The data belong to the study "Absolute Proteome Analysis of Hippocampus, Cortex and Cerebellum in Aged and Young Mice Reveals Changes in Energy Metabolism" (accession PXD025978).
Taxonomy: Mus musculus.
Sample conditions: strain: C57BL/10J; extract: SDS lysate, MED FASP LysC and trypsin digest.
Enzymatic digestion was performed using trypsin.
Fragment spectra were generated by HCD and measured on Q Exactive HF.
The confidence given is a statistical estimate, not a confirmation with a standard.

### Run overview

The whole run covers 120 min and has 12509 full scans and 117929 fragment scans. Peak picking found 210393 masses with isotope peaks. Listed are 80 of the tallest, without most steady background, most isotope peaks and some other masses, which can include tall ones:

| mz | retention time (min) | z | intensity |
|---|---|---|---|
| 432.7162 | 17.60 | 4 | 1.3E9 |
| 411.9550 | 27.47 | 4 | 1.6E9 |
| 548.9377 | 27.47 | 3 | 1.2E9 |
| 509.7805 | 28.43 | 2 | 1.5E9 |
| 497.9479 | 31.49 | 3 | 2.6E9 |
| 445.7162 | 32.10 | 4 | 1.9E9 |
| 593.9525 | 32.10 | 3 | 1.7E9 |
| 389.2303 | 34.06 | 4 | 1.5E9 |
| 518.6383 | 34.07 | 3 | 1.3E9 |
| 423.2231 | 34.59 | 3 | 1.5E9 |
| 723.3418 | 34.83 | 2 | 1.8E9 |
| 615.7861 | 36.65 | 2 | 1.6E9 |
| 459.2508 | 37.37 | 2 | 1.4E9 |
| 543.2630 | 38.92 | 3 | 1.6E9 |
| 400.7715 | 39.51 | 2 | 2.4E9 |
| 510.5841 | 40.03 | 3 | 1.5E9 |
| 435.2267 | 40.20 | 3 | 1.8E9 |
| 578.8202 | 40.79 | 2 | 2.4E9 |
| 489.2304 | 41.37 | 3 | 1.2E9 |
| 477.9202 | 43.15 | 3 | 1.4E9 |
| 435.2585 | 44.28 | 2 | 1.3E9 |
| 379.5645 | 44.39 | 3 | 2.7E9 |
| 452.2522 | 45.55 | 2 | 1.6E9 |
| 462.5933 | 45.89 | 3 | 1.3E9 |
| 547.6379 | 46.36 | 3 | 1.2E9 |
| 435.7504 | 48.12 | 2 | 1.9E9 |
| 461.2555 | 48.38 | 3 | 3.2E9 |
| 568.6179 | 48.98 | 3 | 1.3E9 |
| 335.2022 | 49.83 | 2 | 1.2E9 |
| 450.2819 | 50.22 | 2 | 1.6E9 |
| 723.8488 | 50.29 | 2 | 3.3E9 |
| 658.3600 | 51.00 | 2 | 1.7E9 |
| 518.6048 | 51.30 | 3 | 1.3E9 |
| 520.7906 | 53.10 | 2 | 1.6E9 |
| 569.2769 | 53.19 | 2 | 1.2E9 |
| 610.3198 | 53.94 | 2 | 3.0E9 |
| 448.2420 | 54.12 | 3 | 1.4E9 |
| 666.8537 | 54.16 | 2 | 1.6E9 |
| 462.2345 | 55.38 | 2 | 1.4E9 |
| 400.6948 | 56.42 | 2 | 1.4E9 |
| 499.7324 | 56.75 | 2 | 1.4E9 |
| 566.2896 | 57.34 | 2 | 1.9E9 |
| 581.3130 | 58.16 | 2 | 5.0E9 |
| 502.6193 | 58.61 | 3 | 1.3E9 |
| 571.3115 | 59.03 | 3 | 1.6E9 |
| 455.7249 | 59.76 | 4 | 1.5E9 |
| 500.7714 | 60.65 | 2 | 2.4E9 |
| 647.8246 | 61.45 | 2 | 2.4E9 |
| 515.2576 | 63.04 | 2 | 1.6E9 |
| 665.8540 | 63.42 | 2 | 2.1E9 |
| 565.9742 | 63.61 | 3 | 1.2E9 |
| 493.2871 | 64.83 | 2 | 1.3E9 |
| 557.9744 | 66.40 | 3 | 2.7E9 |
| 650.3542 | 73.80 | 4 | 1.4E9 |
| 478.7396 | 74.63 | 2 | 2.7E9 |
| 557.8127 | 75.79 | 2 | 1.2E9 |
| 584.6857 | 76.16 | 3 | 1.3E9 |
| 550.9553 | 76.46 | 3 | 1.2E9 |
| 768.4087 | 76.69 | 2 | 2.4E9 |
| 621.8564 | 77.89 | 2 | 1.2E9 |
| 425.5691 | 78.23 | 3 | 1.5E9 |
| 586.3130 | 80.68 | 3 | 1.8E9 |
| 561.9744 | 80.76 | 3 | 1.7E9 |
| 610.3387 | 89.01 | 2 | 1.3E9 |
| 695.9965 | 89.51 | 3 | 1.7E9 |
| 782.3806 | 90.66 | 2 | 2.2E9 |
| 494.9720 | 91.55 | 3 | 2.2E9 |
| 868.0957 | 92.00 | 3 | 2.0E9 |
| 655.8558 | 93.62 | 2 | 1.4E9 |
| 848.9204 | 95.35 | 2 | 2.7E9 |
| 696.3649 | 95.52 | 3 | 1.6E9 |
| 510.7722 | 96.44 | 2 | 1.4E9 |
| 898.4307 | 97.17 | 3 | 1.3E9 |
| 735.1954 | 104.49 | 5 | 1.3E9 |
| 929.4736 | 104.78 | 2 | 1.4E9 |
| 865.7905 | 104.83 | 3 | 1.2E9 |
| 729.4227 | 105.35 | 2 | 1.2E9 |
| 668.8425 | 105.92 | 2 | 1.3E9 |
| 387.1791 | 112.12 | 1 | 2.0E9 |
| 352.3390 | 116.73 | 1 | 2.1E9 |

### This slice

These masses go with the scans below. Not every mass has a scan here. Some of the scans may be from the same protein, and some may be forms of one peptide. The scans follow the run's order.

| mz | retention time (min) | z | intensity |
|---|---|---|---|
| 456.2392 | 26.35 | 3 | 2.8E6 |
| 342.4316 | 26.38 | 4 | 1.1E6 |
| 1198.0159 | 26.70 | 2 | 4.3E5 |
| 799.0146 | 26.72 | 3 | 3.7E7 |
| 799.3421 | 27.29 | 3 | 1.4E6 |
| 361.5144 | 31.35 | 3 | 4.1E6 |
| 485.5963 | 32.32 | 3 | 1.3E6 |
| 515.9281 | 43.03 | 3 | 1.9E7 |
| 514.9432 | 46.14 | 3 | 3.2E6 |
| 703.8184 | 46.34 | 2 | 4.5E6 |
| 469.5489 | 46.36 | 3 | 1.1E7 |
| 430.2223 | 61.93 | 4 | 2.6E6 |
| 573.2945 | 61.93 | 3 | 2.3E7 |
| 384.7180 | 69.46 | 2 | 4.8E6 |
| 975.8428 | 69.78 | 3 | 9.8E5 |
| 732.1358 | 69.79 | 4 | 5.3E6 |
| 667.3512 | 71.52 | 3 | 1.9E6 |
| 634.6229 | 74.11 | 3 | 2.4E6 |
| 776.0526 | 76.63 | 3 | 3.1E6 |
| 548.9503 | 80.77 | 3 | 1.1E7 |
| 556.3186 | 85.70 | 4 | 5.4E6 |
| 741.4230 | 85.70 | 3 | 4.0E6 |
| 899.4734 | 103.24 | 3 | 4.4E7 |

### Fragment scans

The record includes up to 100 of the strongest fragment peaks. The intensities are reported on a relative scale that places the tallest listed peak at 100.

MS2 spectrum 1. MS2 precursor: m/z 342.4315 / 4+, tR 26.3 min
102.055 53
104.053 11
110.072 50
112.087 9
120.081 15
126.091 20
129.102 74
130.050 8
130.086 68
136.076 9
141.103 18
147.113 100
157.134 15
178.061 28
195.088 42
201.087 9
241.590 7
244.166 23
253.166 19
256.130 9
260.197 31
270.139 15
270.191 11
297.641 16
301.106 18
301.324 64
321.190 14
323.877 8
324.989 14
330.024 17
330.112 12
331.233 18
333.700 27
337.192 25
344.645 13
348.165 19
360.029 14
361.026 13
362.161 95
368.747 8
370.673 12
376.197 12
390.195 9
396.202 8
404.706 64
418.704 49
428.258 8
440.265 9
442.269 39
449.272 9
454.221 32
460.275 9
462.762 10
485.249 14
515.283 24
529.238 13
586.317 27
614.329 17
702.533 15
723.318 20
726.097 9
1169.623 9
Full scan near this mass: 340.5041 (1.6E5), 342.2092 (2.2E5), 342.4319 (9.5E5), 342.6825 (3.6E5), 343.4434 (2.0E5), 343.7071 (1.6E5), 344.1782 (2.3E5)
Interpretation: GHNEREIAEAIK (prob. 99%)
Protein: 45 kDa calcium-binding protein (Sdf4, Q61112)
Interpreted peaks:
mz,ion
147.113,y1 +K
260.197,y2 +I
331.233,y3 +A
460.275,y4 +E
195.088,b2 +GH
297.641,b5^2 +NER
723.318,b6 +E
362.161,b6^2
418.704,b7^2 +I
454.221,b8^2 +A
129.102,y1-H2O
130.086,y1-NH3
442.269,y4-H2O
529.238,int(NERE)
102.055,immonium E
110.072,immonium H
112.087,immonium R-NH3

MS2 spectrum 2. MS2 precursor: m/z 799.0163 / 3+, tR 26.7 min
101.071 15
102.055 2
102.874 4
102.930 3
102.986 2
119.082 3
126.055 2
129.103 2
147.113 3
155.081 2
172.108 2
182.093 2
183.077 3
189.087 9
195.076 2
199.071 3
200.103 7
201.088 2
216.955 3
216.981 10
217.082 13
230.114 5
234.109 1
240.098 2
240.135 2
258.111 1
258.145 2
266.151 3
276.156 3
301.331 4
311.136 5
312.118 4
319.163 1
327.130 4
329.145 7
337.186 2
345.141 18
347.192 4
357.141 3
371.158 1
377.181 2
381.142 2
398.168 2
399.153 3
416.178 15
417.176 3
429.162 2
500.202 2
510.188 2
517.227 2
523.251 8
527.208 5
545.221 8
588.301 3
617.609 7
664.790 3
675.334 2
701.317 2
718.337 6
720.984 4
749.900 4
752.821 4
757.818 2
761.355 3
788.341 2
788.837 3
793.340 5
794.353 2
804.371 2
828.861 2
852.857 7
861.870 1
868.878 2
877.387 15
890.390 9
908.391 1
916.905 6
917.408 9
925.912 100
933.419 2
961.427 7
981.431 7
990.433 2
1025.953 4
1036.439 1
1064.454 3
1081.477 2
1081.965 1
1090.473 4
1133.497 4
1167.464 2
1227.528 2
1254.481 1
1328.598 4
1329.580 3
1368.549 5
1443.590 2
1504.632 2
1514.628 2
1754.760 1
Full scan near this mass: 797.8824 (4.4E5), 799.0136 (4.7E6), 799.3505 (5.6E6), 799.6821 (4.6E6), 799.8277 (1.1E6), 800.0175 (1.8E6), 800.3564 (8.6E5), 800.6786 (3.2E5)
Interpretation: SEQAEPPAAADTHEAGDQNEAEK (prob. 99%)
Protein: Na(+)/H(+) exchange regulatory cofactor NHE-RF1 (Nherf1, P70441)
Interpreted peaks:
mz,ion
147.113,y1 +K
276.156,y2 +E
347.192,y3 +A
718.337,y6 +QNE
890.390,y8 +GD
961.427,y9 +A
1090.473,y10 +E
1227.528,y11 +H
664.790,y12^2 +T
1443.590,y13 +D
1514.628,y14 +A
757.818,y14^2
793.340,y15^2 +A
828.861,y16^2 +A
877.387,y17^2 +P
925.912,y18^2 +P
990.433,y19^2 +E
1025.953,y20^2 +A
217.082,b2 +SE
345.141,b3 +Q
416.178,b4 +A
545.221,b5 +E
129.103,y1-H2O
258.145,y2-H2O
701.317,y6-NH3
868.878,y17-NH3^2
916.905,y18-H2O^2
981.431,y19-H2O^2
1081.477,y21-NH3^2
199.071,b2-H2O
327.130,b3-H2O
398.168,b4-H2O
399.153,b4-NH3
527.208,b5-H2O
189.087,a2
517.227,a5
172.108,int(QA-CO)
183.077,int(AE-H2O)
200.103,int(QA)
201.088,int(AE)
240.098,int(EQ-H2O)
240.135,int(PAA)
258.111,int(EQ)
266.151,int(PPA)
311.136,int(EQA-H2O)
329.145,int(EQA)
337.186,int(PPAA)
523.251,int(PPAAAD)
101.071,immonium Q
102.055,immonium E
917.408,y18-H2O^2 iso1
Probable co-eluting peptide: TQNSCMEESPTAGDK, 2+, precursor 799.33. Ions: b2 230.114, y3 319.163, y6 588.301, y7 675.334, y8 804.371, y9 933.419, y10 1064.454, y11 1167.464, y13 1368.549

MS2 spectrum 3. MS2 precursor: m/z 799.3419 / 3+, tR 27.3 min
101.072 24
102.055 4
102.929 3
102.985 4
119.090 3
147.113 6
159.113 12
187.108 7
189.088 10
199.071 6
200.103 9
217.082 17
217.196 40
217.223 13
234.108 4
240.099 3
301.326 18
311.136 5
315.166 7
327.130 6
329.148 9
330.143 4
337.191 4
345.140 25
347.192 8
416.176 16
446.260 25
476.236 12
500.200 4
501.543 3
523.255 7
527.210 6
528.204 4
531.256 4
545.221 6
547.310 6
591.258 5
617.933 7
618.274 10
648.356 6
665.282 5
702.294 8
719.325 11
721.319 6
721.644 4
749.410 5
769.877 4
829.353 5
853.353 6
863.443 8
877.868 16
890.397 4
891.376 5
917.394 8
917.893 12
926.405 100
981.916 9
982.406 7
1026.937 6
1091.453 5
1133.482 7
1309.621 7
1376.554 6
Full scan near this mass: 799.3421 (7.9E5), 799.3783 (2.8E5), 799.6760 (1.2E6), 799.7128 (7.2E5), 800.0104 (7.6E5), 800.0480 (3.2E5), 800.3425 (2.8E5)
Against scan 2, this peptide measures about 0.98 Da heavier. Recurring here: that scan's b2, b3, b4, b5, y1 and y3. Moved by the same mass, divided by the ion's charge: scan 2's y6 to 719.325, y8 to 891.376, y10 to 1091.453, y12^2 to 665.282, y16^2 to 829.353.
Interpretation: SEQAEPPAAADTHEAGDQN(+0.98)EAEK (prob. 98%)
Protein: Na(+)/H(+) exchange regulatory cofactor NHE-RF1 (Nherf1, P70441)
Interpreted peaks:
mz,ion
147.113,y1 +K
347.192,y3 +AE
476.236,y4 +E
591.258,y5 +N(+0.98)
719.325,y6 +Q
891.376,y8 +GD
1091.453,y10 +EA
665.282,y12^2 +TH
829.353,y16^2
877.868,y17^2 +P
926.405,y18^2 +P
217.082,b2 +SE
345.140,b3 +Q
416.176,b4 +A
545.221,b5 +E
702.294,y6-NH3
917.394,y18-H2O^2
917.893,y18-NH3^2
981.916,y19-H2O^2
982.406,y19-NH3^2
199.071,b2-H2O
327.130,b3-H2O
527.210,b5-H2O
528.204,b5-NH3
721.319,b7-H2O
189.088,a2
200.103,int(QA)
311.136,int(EQA-H2O)
329.148,int(EQA)
523.255,int(PPAAAD)
101.072,immonium Q
102.055,immonium E

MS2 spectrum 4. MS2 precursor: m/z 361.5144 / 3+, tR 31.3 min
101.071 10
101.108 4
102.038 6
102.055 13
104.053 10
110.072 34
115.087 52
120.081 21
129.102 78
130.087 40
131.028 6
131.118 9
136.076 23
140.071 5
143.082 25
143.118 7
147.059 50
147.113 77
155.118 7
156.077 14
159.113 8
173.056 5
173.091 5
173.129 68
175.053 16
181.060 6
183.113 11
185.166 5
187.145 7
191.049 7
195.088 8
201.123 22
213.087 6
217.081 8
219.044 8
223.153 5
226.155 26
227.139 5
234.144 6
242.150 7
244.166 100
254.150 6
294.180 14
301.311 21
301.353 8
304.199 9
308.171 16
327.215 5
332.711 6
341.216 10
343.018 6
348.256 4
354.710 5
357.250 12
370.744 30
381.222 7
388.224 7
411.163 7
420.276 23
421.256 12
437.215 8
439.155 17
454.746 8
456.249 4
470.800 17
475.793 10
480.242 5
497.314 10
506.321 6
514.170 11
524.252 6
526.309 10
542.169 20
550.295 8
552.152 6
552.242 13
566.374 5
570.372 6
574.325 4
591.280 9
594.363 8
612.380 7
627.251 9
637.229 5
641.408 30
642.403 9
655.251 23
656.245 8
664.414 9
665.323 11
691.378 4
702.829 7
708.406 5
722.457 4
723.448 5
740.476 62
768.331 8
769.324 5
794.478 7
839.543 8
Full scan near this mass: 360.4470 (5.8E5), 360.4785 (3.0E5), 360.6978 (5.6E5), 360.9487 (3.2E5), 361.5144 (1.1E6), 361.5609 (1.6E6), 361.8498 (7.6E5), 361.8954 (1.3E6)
Interpretation: ACDEGHIIPK (prob. 99%)
Protein: Isovaleryl-CoA dehydrogenase, mitochondrial (Ivd, Q9JHI5)
Interpreted peaks:
mz,ion
147.113,y1 +K
244.166,y2 +P
357.250,y3 +I
304.199,y5^2 +HI
664.414,y6 +G
332.711,y6^2
454.746,y8^2 +DE
175.053,b2 +AC
129.102,y1-H2O
130.087,y1-NH3
226.155,y2-H2O
227.139,y2-NH3
388.224,y7-H2O^2
147.059,a2
308.171,int(GHI)
421.256,int(GHII)
437.215,int(EGHI)
439.155,int(DEGH)
101.108,immonium K
102.055,immonium E
110.072,immonium H
Probable co-eluting peptide: AATVVARGPLK, 3+, precursor 361.56. Ions: b2 143.082, y5 570.372, y6 641.408, y7 740.476, y8 839.543

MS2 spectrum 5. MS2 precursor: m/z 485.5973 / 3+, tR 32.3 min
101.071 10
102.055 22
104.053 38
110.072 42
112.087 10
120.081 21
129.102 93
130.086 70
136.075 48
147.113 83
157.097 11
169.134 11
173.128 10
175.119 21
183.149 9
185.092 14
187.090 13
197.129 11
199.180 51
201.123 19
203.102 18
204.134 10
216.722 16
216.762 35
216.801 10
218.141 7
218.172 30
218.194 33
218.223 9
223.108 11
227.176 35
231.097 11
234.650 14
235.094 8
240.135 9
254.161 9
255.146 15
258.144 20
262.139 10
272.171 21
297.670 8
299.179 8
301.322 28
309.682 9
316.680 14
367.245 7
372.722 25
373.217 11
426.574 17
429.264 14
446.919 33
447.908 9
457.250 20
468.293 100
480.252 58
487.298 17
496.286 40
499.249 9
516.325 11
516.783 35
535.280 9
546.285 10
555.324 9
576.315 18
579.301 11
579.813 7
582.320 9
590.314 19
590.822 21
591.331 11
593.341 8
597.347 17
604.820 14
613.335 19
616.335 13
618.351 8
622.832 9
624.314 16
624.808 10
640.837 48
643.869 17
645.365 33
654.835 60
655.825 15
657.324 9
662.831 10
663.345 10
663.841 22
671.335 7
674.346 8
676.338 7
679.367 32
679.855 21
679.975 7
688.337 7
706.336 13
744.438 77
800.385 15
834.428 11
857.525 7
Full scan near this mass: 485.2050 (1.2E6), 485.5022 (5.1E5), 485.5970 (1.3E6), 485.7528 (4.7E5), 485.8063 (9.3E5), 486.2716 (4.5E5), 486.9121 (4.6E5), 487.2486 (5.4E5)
Interpretation: IPREPRPGEFEK (prob. 90%)
Protein: Metabotropic glutamate receptor 8 (Grm8, P47743)
Interpreted peaks:
mz,ion
147.113,y1 +K
706.336,y6
480.252,y8^2 +PR
622.832,y10^2 +RE
367.245,b3 +IPR
496.286,b4 +E
593.341,b5 +P
516.783,b9^2
590.314,b10^2 +F
654.835,b11^2 +E
129.102,y1-H2O
130.086,y1-NH3
258.144,y2-H2O
688.337,y6-H2O
662.831,y11-NH3^2
175.119,b3-H2O^2
240.135,b4-NH3^2
576.315,b5-NH3
183.149,a2
468.293,a4
102.055,immonium E
112.087,immonium R-NH3
120.081,immonium F

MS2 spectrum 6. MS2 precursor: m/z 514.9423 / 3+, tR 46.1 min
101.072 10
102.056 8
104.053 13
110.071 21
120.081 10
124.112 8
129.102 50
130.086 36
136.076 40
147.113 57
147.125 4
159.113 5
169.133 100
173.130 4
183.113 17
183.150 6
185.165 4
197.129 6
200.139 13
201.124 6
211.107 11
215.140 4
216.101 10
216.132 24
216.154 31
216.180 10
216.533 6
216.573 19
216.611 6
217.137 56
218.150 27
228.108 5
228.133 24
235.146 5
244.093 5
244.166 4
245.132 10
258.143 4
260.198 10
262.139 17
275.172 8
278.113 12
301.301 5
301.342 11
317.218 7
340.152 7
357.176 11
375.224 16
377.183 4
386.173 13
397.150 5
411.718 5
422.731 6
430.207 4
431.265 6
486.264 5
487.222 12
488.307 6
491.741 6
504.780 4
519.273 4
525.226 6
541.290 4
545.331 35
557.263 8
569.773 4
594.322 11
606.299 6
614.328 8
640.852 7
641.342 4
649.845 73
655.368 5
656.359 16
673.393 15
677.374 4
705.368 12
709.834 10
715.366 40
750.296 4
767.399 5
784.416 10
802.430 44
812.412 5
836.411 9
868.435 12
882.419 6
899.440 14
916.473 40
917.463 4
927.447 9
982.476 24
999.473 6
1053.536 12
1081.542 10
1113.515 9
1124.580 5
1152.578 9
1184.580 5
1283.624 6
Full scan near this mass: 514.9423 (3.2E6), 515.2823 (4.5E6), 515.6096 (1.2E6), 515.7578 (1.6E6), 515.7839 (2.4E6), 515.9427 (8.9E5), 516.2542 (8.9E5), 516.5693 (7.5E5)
Interpretation: LMASRQYVYNVAK (prob. 99%)
Protein: Isovaleryl-CoA dehydrogenase, mitochondrial (Ivd, Q9JHI5)
Interpreted peaks:
mz,ion
147.113,y1 +K
218.150,y2 +A
317.218,y3 +V
159.113,y3^2
431.265,y4 +N
216.132,y4^2
594.322,y5 +Y
614.328,y10^2
649.845,y11^2 +A
715.366,y12^2 +M
245.132,b2 +LM
129.102,y1-H2O
130.086,y1-NH3
200.139,y2-H2O
201.124,y2-NH3
541.290,b5-H2O
217.137,a2
377.183,int(VYN)
101.072,immonium Q
104.053,immonium M
136.076,immonium Y
Probable co-eluting peptide: LNEQGLLDK, 2+, precursor 515.28. Ions: b2 228.133, y2 262.139, b3 357.176, y3 375.224, y4 488.307, y5 545.331, y7 802.430, y8 916.473

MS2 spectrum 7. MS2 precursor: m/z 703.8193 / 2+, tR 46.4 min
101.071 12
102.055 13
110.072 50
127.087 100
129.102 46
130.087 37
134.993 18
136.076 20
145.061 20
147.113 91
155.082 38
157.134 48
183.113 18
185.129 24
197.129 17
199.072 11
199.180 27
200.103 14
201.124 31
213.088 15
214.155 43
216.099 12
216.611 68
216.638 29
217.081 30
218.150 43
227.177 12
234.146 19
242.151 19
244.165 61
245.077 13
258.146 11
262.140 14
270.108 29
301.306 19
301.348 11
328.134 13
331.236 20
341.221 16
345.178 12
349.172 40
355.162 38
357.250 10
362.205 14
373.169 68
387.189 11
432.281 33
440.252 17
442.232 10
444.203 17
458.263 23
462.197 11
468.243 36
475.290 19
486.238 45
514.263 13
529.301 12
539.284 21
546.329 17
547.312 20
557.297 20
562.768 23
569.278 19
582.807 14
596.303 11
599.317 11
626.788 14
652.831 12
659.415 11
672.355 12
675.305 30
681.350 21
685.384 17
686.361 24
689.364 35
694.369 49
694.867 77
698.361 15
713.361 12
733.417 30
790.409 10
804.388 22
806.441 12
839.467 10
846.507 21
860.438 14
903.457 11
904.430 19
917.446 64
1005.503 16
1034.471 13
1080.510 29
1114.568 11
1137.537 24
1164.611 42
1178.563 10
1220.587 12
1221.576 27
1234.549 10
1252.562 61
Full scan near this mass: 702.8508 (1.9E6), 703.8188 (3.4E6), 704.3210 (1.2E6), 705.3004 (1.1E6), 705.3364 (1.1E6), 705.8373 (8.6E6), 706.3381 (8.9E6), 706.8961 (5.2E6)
Interpretation: GPN(+0.98)GYGFNLHSDK (prob. 99%)
Protein: Na(+)/H(+) exchange regulatory cofactor NHE-RF1 (Nherf1, P70441)
Interpreted peaks:
mz,ion
147.113,y1 +K
262.140,y2 +D
349.172,y3 +S
486.238,y4 +H
599.317,y5 +L
713.361,y6 +N
860.438,y7 +F
917.446,y8 +G
1080.510,y9 +Y
1137.537,y10 +G
569.278,y10^2
1252.562,y11 +N(+0.98)
626.788,y11^2
675.305,y12^2 +P
155.082,b2 +GP
270.108,b3 +N(+0.98)
129.102,y1-H2O
130.087,y1-NH3
1234.549,y11-H2O
127.087,a2
110.072,immonium H
136.076,immonium Y

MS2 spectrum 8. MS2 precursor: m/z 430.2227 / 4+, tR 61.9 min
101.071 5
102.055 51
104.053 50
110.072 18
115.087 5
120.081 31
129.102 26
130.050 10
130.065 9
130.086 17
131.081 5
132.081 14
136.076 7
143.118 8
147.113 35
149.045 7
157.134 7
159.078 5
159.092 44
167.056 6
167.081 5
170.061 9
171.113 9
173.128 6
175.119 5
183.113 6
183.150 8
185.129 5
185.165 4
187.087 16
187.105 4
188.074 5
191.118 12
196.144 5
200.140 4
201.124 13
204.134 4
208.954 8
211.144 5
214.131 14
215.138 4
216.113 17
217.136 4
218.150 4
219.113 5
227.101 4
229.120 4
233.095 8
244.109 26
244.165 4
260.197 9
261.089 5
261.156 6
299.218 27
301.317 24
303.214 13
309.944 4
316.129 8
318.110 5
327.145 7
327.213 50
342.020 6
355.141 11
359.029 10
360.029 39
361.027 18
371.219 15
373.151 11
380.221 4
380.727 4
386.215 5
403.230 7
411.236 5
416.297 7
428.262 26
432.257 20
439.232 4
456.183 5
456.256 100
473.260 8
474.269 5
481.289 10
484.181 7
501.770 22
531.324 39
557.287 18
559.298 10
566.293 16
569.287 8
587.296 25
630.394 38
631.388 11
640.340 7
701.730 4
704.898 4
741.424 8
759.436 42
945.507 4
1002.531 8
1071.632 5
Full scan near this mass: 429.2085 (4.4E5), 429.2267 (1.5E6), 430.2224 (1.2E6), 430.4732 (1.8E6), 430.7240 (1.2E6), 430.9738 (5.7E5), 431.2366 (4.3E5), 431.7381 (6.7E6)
Interpretation: RGLEMEGWEVVERK (prob. 99%)
Protein: DnaJ homolog subfamily C member 11 (Dnajc11, Q5U458)
Interpreted peaks:
mz,ion
147.113,y1 +K
303.214,y2 +R
432.257,y3 +E
531.324,y4 +V
630.394,y5 +V
759.436,y6 +E
380.221,y6^2
945.507,y7 +W
473.260,y7^2
1002.531,y8 +G
501.770,y8^2
566.293,y9^2 +E
214.131,b2 +RG
327.213,b3 +L
456.256,b4 +E
587.296,b5 +M
129.102,y1-H2O
130.086,y1-NH3
741.424,y6-H2O
371.219,y6-H2O^2
557.287,y9-H2O^2
439.232,b4-NH3
569.287,b5-H2O
299.218,a3
428.262,a4
559.298,a5
143.118,int(GL-CO)
171.113,int(GL)
201.124,int(EV-CO)
216.113,int(GW-CO)
229.120,int(EV)
233.095,int(EM-CO)
244.109,int(GW)
261.089,int(EM)
316.129,int(WE)
318.110,int(MEG)
355.141,int(EGW-H2O)
373.151,int(EGW)
102.055,immonium E
104.053,immonium M
159.092,immonium W

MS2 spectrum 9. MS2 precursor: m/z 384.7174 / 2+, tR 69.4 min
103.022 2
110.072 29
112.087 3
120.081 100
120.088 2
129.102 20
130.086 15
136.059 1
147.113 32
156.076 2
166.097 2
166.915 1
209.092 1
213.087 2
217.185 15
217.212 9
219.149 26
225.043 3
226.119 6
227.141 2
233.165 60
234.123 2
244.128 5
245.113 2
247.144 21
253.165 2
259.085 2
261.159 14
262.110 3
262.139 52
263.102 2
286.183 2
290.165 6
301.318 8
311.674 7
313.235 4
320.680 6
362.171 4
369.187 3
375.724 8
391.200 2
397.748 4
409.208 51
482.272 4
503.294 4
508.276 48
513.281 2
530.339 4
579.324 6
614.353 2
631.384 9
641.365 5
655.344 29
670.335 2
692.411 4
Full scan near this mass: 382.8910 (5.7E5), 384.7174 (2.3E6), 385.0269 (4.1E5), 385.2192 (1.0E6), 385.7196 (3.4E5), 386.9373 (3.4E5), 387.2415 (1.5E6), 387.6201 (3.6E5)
Interpretation: DVPPVNK (prob. 75%)
Protein: Fibroblast growth factor receptor substrate 2 (Frs2, Q8C180), if the peptide is right
Interpreted peaks:
mz,ion
147.113,y1 +K
261.159,y2 +N
409.208,b4
508.276,b5 +V
129.102,y1-H2O
130.086,y1-NH3
244.128,y2-NH3
391.200,b4-H2O

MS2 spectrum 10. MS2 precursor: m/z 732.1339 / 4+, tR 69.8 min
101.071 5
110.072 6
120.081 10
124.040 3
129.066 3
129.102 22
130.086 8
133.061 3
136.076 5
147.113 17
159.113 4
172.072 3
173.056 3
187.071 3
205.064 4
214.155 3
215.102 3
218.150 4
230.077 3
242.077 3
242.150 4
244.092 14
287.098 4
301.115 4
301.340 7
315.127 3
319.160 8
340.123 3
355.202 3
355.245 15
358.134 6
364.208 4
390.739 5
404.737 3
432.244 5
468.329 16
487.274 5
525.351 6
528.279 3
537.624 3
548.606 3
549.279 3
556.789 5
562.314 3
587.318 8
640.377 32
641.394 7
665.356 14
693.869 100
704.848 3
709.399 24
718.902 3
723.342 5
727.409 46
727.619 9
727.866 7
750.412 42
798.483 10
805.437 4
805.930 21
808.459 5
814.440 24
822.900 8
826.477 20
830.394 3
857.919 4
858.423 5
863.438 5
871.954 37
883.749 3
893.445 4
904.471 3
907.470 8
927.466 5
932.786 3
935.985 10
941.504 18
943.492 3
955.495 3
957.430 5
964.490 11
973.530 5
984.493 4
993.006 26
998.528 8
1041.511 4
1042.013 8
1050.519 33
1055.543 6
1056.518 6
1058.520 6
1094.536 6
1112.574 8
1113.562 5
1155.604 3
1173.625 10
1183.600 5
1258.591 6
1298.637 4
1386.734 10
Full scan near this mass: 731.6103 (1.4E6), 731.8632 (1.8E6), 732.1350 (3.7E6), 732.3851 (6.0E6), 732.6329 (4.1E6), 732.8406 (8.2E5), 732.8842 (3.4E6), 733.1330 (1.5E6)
Interpretation: RVVLGDSVDGGGADQLGGVAEVRGTQLGDK (prob. 99%)
Protein: Guided entry of tail-anchored proteins factor CAMLG (Camlg, P49070)
Interpreted peaks:
mz,ion
147.113,y1 +K
319.160,y3 +GD
432.244,y4 +L
487.274,y9^2
1173.625,y11 +AE
587.318,y11^2
665.356,y13^2 +GV
1386.734,y14 +G
693.869,y14^2
750.412,y15^2 +L
814.440,y16^2 +Q
871.954,y17^2 +D
907.470,y18^2 +A
935.985,y19^2 +G
964.490,y20^2 +G
993.006,y21^2 +G
1050.519,y22^2 +D
355.245,b3 +RVV
468.329,b4 +L
525.351,b5 +G
640.377,b6 +D
727.409,b7 +S
364.208,b7^2
826.477,b8 +V
941.504,b9 +D
998.528,b10 +G
1055.543,b11 +G
528.279,b11^2
1112.574,b12 +G
556.789,b12^2
1183.600,b13 +A
1298.637,b14 +D
129.102,y1-H2O
130.086,y1-NH3
1155.604,y11-H2O
805.437,y16-H2O^2
805.930,y16-NH3^2
863.438,y17-NH3^2
927.466,y19-NH3^2
955.495,y20-H2O^2
984.493,y21-NH3^2
1041.511,y22-H2O^2
1042.013,y22-NH3^2
120.081,b2-NH3^2
709.399,b7-H2O
355.202,b7-H2O^2
404.737,b8-H2O^2
704.848,b15-H2O^2
798.483,a8
129.066,int(GA)
172.072,int(GGG)
173.056,int(GD)
187.071,int(AD)
214.155,int(QL-CO)
215.102,int(VD)
230.077,int(DGG)
242.150,int(QL)
244.092,int(DQ)
287.098,int(DGGG)
301.115,int(GGAD)
315.127,int(ADQ)
101.071,immonium Q

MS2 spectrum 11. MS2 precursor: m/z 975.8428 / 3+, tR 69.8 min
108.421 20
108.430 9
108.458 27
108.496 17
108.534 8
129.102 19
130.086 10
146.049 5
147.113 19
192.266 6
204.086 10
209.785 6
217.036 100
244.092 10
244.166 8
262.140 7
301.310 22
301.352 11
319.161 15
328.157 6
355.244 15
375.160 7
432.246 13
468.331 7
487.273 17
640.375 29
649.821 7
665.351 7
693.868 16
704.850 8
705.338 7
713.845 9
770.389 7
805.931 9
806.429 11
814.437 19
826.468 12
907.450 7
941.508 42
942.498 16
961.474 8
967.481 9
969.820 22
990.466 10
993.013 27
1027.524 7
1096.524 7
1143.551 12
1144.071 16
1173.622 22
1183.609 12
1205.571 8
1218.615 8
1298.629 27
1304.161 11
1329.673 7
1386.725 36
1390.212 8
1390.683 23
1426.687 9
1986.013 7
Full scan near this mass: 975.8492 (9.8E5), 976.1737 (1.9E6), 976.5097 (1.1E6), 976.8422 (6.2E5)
The same neutral mass as scan 10, in a different charge state and at about the same time. Recurring here: scan 10's y4, y9^2, y11, y13^2, y14, y14^2, y16^2 and y21^2.
Interpretation: RVVLGDSVDGGGADQLGGVAEVRGTQLGDK (prob. 99%)
Protein: Guided entry of tail-anchored proteins factor CAMLG (Camlg, P49070)
Interpreted peaks:
mz,ion
147.113,y1 +K
262.140,y2 +D
319.161,y3 +G
432.246,y4 +L
487.273,y9^2
1173.622,y11 +AE
665.351,y13^2 +GV
1386.725,y14 +G
693.868,y14^2
814.437,y16^2 +QL
993.013,y21^2
1143.551,y24^2 +SVD
355.244,b3 +RVV
468.331,b4 +L
640.375,b6 +GD
826.468,b8 +SV
941.508,b9 +D
1183.609,b13
1298.629,b14 +D
649.821,b14^2
1426.687,b15 +Q
713.845,b15^2
770.389,b16^2 +L
1304.161,b27^2
1390.212,b29^2 +GD
129.102,y1-H2O
130.086,y1-NH3
805.931,y16-NH3^2
704.850,b15-H2O^2
705.338,b15-NH3^2
969.820,prec-H2O^3
244.092,int(DQ)
806.429,y16-NH3^2 iso1

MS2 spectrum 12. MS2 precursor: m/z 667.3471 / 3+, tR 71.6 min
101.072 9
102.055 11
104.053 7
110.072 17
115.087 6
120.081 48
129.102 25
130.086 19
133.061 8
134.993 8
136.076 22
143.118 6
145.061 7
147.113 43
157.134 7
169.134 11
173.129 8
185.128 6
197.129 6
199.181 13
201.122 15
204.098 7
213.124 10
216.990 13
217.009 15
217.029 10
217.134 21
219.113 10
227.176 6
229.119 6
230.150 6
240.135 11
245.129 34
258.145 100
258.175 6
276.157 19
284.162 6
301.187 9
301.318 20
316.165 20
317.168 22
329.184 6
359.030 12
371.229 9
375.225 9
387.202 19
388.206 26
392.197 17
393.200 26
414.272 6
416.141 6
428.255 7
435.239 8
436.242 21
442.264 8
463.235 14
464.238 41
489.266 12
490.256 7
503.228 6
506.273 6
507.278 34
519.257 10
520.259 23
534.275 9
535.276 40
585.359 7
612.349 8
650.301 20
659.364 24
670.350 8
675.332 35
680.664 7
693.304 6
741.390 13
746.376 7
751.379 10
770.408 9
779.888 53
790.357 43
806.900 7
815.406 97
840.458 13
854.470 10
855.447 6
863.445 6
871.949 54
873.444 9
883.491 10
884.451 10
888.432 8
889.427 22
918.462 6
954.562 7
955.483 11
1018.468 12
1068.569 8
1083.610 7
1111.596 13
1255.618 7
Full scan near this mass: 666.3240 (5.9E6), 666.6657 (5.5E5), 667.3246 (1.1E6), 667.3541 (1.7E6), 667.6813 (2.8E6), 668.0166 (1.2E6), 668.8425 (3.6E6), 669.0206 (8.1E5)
Interpretation: SGLLAGDRLVEVN(+0.98)GENVEK (prob. 99%)
Protein: Na(+)/H(+) exchange regulatory cofactor NHE-RF1 (Nherf1, P70441)
Interpreted peaks:
mz,ion
147.113,y1 +K
276.157,y2 +E
375.225,y3 +V
489.266,y4 +N
675.332,y6 +GE
790.357,y7 +N(+0.98)
889.427,y8 +V
1018.468,y9 +E
751.379,y13^2
779.888,y14^2 +G
815.406,y15^2 +A
871.949,y16^2 +L
145.061,b2 +SG
258.145,b3 +L
371.229,b4 +L
442.264,b5 +A
770.408,b8 +GDR
883.491,b9 +L
129.102,y1-H2O
130.086,y1-NH3
806.900,y15-NH3^2
863.445,y16-NH3^2
240.135,b3-H2O
918.462,b18-H2O^2
230.150,a3
414.272,a5
416.141,int(N(+0.98)GEN)
102.055,immonium E

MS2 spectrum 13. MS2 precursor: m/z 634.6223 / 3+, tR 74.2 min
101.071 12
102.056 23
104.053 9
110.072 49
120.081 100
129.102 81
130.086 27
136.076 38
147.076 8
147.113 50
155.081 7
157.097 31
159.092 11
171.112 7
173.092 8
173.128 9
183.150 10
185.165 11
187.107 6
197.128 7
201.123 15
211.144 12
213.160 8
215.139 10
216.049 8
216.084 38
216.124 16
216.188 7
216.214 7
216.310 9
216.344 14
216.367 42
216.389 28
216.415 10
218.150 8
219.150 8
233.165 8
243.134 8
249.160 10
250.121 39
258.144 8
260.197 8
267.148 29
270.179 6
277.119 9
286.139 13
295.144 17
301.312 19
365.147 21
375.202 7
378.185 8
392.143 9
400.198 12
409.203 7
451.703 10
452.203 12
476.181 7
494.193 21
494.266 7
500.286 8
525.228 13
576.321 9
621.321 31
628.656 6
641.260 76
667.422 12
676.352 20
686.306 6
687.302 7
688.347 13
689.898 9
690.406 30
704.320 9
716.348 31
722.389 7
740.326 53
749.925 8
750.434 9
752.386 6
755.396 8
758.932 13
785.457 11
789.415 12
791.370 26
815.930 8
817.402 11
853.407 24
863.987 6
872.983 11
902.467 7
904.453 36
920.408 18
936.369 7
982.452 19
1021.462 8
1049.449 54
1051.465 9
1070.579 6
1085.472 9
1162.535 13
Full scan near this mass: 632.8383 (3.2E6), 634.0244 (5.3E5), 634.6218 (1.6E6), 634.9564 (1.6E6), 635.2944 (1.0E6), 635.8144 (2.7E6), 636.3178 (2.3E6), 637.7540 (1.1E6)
Interpretation: LGMRGSNTCELVFEDCK (prob. 99%)
Protein: Isovaleryl-CoA dehydrogenase, mitochondrial (Ivd, Q9JHI5)
Interpreted peaks:
mz,ion
147.113,y1 +K
250.121,y2 +C
365.147,y3 +D
494.193,y4 +E
641.260,y5 +F
740.326,y6 +V
853.407,y7 +L
982.452,y8 +E
1085.472,y9 +C
171.112,b2 +LG
258.144,b5^2 +MRG
716.348,b7 +SN
817.402,b8 +T
409.203,b8^2
920.408,b9 +C
1049.449,b10 +E
525.228,b10^2
1162.535,b11 +L
129.102,y1-H2O
130.086,y1-NH3
476.181,y4-H2O
400.198,b8-H2O^2
451.703,b9-H2O^2
392.143,int(FED)
102.056,immonium E
104.053,immonium M
120.081,immonium F

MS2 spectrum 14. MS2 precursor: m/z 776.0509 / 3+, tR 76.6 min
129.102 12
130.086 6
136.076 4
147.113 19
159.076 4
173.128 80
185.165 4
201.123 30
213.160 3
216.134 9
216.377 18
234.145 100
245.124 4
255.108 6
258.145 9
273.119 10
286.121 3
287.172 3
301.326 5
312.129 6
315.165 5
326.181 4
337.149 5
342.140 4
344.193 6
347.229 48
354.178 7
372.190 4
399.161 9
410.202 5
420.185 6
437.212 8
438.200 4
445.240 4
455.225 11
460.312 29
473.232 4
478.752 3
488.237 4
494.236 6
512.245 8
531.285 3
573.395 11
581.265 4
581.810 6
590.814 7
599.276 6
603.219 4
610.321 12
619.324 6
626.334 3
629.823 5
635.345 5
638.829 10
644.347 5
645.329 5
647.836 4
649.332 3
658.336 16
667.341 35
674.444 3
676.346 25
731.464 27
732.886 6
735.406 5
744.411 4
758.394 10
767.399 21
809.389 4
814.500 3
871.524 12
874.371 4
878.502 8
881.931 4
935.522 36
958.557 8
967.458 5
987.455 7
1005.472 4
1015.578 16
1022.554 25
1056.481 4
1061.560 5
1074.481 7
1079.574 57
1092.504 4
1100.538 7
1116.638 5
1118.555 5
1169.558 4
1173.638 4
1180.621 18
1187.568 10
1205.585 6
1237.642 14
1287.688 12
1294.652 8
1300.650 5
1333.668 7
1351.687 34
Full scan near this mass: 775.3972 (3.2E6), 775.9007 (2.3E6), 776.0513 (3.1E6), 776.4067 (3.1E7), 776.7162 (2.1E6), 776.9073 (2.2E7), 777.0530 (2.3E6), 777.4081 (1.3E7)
Interpretation: no reliable match

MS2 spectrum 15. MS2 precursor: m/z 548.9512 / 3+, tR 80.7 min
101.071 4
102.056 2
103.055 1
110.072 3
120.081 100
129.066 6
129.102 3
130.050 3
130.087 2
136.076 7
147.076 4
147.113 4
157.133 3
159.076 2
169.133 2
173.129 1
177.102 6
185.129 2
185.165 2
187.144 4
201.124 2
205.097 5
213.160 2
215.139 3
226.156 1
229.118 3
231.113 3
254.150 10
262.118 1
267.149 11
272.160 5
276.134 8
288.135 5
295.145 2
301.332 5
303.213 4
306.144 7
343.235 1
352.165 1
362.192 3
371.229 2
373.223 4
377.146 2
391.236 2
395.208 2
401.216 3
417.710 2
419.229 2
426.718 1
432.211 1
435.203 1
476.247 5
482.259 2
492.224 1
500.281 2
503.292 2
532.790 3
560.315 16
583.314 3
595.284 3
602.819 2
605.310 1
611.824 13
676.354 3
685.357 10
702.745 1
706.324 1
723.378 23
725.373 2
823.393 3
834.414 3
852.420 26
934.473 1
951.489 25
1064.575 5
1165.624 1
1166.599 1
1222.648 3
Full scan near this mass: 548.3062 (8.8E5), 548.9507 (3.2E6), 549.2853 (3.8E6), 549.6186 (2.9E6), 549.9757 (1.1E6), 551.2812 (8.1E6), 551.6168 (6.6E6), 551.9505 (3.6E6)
Interpretation: AGFFGTIVEYGAERK (prob. 99%)
Protein: DnaJ homolog subfamily C member 11 (Dnajc11, Q5U458)
Interpreted peaks:
mz,ion
147.113,y1 +K
303.213,y2 +R
503.292,y4 +AE
560.315,y5 +G
723.378,y6 +Y
362.192,y6^2
852.420,y7 +E
426.718,y7^2
951.489,y8 +V
476.247,y8^2
1064.575,y9 +I
532.790,y9^2
1165.624,y10 +T
583.314,y10^2
1222.648,y11 +G
611.824,y11^2
685.357,y12^2 +F
129.066,b2 +AG
276.134,b3 +F
129.102,y1-H2O
130.087,y1-NH3
834.414,y7-H2O
417.710,y7-H2O^2
602.819,y11-H2O^2
101.071,a2
159.076,int(GT)
177.102,int(GF-CO)
185.165,int(IV-CO)
187.144,int(TI-CO)
201.124,int(VE-CO)
205.097,int(GF)
213.160,int(IV)
215.139,int(TI)
229.118,int(VE)
254.150,int(GTI-H2O)
267.149,int(FF-CO)
272.160,int(GTI)
288.135,int(FGT-H2O)
295.145,int(FF)
306.144,int(FGT)
352.165,int(GFF)
371.229,int(GTIV)
419.229,int(FGTI)
102.056,immonium E
120.081,immonium F
136.076,immonium Y

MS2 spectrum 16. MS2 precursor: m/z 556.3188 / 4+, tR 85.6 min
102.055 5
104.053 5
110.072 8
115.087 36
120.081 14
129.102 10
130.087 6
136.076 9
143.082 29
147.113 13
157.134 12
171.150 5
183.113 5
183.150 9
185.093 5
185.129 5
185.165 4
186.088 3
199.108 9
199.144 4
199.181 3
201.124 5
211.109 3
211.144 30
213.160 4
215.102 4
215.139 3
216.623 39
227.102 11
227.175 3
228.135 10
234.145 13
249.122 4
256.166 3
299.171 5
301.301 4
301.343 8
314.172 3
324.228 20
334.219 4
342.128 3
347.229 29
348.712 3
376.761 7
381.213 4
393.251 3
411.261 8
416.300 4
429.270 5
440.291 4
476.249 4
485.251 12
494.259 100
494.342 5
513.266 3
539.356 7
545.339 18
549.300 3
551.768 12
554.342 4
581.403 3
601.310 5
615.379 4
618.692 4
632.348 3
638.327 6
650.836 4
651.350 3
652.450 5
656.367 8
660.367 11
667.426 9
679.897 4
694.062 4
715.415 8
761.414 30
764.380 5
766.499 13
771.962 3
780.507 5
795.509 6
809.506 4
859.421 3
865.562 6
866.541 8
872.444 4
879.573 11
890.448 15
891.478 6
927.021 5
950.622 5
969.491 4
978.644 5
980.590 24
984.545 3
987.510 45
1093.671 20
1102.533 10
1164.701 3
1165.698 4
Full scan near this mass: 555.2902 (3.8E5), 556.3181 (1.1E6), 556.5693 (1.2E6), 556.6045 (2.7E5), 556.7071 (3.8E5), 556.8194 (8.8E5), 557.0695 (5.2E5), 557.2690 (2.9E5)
Interpretation: AALNAVRLLVVDPETDERLK (prob. 99%)
Protein: Na(+)/H(+) exchange regulatory cofactor NHE-RF1 (Nherf1, P70441)
Interpreted peaks:
mz,ion
147.113,y1 +K
416.300,y3 +RL
545.339,y4 +E
660.367,y5 +D
761.414,y6 +T
381.213,y6^2
890.448,y7 +E
987.510,y8 +P
494.259,y8^2
1102.533,y9 +D
551.768,y9^2
601.310,y10^2 +V
650.836,y11^2 +V
927.021,y16^2
656.367,y17^3 +N
694.062,y18^3 +L
143.082,b2 +AA
256.166,b3 +L
348.712,b7^2
809.506,b8 +L
129.102,y1-H2O
130.087,y1-NH3
872.444,y7-H2O
969.491,y8-H2O
485.251,y8-H2O^2
115.087,a2
157.134,int(AL-CO)
171.150,int(VV-CO)
185.129,int(AL)
185.165,int(LV-CO)
186.088,int(NA)
199.108,int(PE-CO)
199.144,int(VV)
199.181,int(LL-CO)
213.160,int(LV)
215.102,int(VD)
227.102,int(PE)
227.175,int(LL)
228.135,int(LN)
299.171,int(ALN)
314.172,int(VVD)
342.128,int(DPE)
102.055,immonium E

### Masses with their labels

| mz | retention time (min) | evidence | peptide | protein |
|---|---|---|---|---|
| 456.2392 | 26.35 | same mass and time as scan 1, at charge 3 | GHNEREIAEAIK | Sdf4 |
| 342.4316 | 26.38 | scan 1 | GHNEREIAEAIK | Sdf4 |
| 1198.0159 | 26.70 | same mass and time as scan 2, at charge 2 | SEQAEPPAAADTHEAGDQNEAEK | Nherf1 |
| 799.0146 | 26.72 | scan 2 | SEQAEPPAAADTHEAGDQNEAEK | Nherf1 |
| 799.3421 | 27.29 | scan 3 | SEQAEPPAAADTHEAGDQN(+0.98)EAEK | Nherf1 |
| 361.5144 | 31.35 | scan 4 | ACDEGHIIPK | Ivd |
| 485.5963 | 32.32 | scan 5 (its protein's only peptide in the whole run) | IPREPRPGEFEK | Grm8 (rests on one peptide) |
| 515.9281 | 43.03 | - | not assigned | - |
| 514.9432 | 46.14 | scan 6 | LMASRQYVYNVAK | Ivd |
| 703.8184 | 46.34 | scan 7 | GPN(+0.98)GYGFNLHSDK | Nherf1 |
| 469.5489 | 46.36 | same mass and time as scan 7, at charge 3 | GPN(+0.98)GYGFNLHSDK | Nherf1 |
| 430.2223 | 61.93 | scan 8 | RGLEMEGWEVVERK | Dnajc11 |
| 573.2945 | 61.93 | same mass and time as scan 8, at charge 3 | RGLEMEGWEVVERK | Dnajc11 |
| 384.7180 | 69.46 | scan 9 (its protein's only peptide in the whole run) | DVPPVNK (uncertain) | Frs2, if the peptide is right (rests on one peptide) |
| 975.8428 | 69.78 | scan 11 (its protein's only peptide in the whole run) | RVVLGDSVDGGGADQLGGVAEVRGTQLGDK | Camlg (rests on one peptide) |
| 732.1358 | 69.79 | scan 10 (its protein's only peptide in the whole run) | RVVLGDSVDGGGADQLGGVAEVRGTQLGDK | Camlg (rests on one peptide) |
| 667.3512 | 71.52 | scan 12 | SGLLAGDRLVEVN(+0.98)GENVEK | Nherf1 |
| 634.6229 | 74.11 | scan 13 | LGMRGSNTCELVFEDCK | Ivd |
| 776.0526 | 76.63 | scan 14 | not assigned | - |
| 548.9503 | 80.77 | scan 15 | AGFFGTIVEYGAERK | Dnajc11 |
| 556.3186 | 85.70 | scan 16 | AALNAVRLLVVDPETDERLK | Nherf1 |
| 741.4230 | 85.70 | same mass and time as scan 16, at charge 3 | AALNAVRLLVVDPETDERLK | Nherf1 |
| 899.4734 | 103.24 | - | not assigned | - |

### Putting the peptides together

- Scans 2, 3, 7, 12 and 16: 4 peptides of Na(+)/H(+) exchange regulatory cofactor NHE-RF1 (Nherf1, P70441). These scans cover residues 51-69, 81-100, 117-139 and 155-167 of its 355 residues.
- Scans 4, 6 and 13: 3 peptides of Isovaleryl-CoA dehydrogenase, mitochondrial (Ivd, Q9JHI5). These scans cover residues 244-260 and 334-356 of its 424 residues.
- Scans 8 and 15: 2 peptides of DnaJ homolog subfamily C member 11 (Dnajc11, Q5U458). These scans cover residues 84-97 and 328-342 of its 559 residues.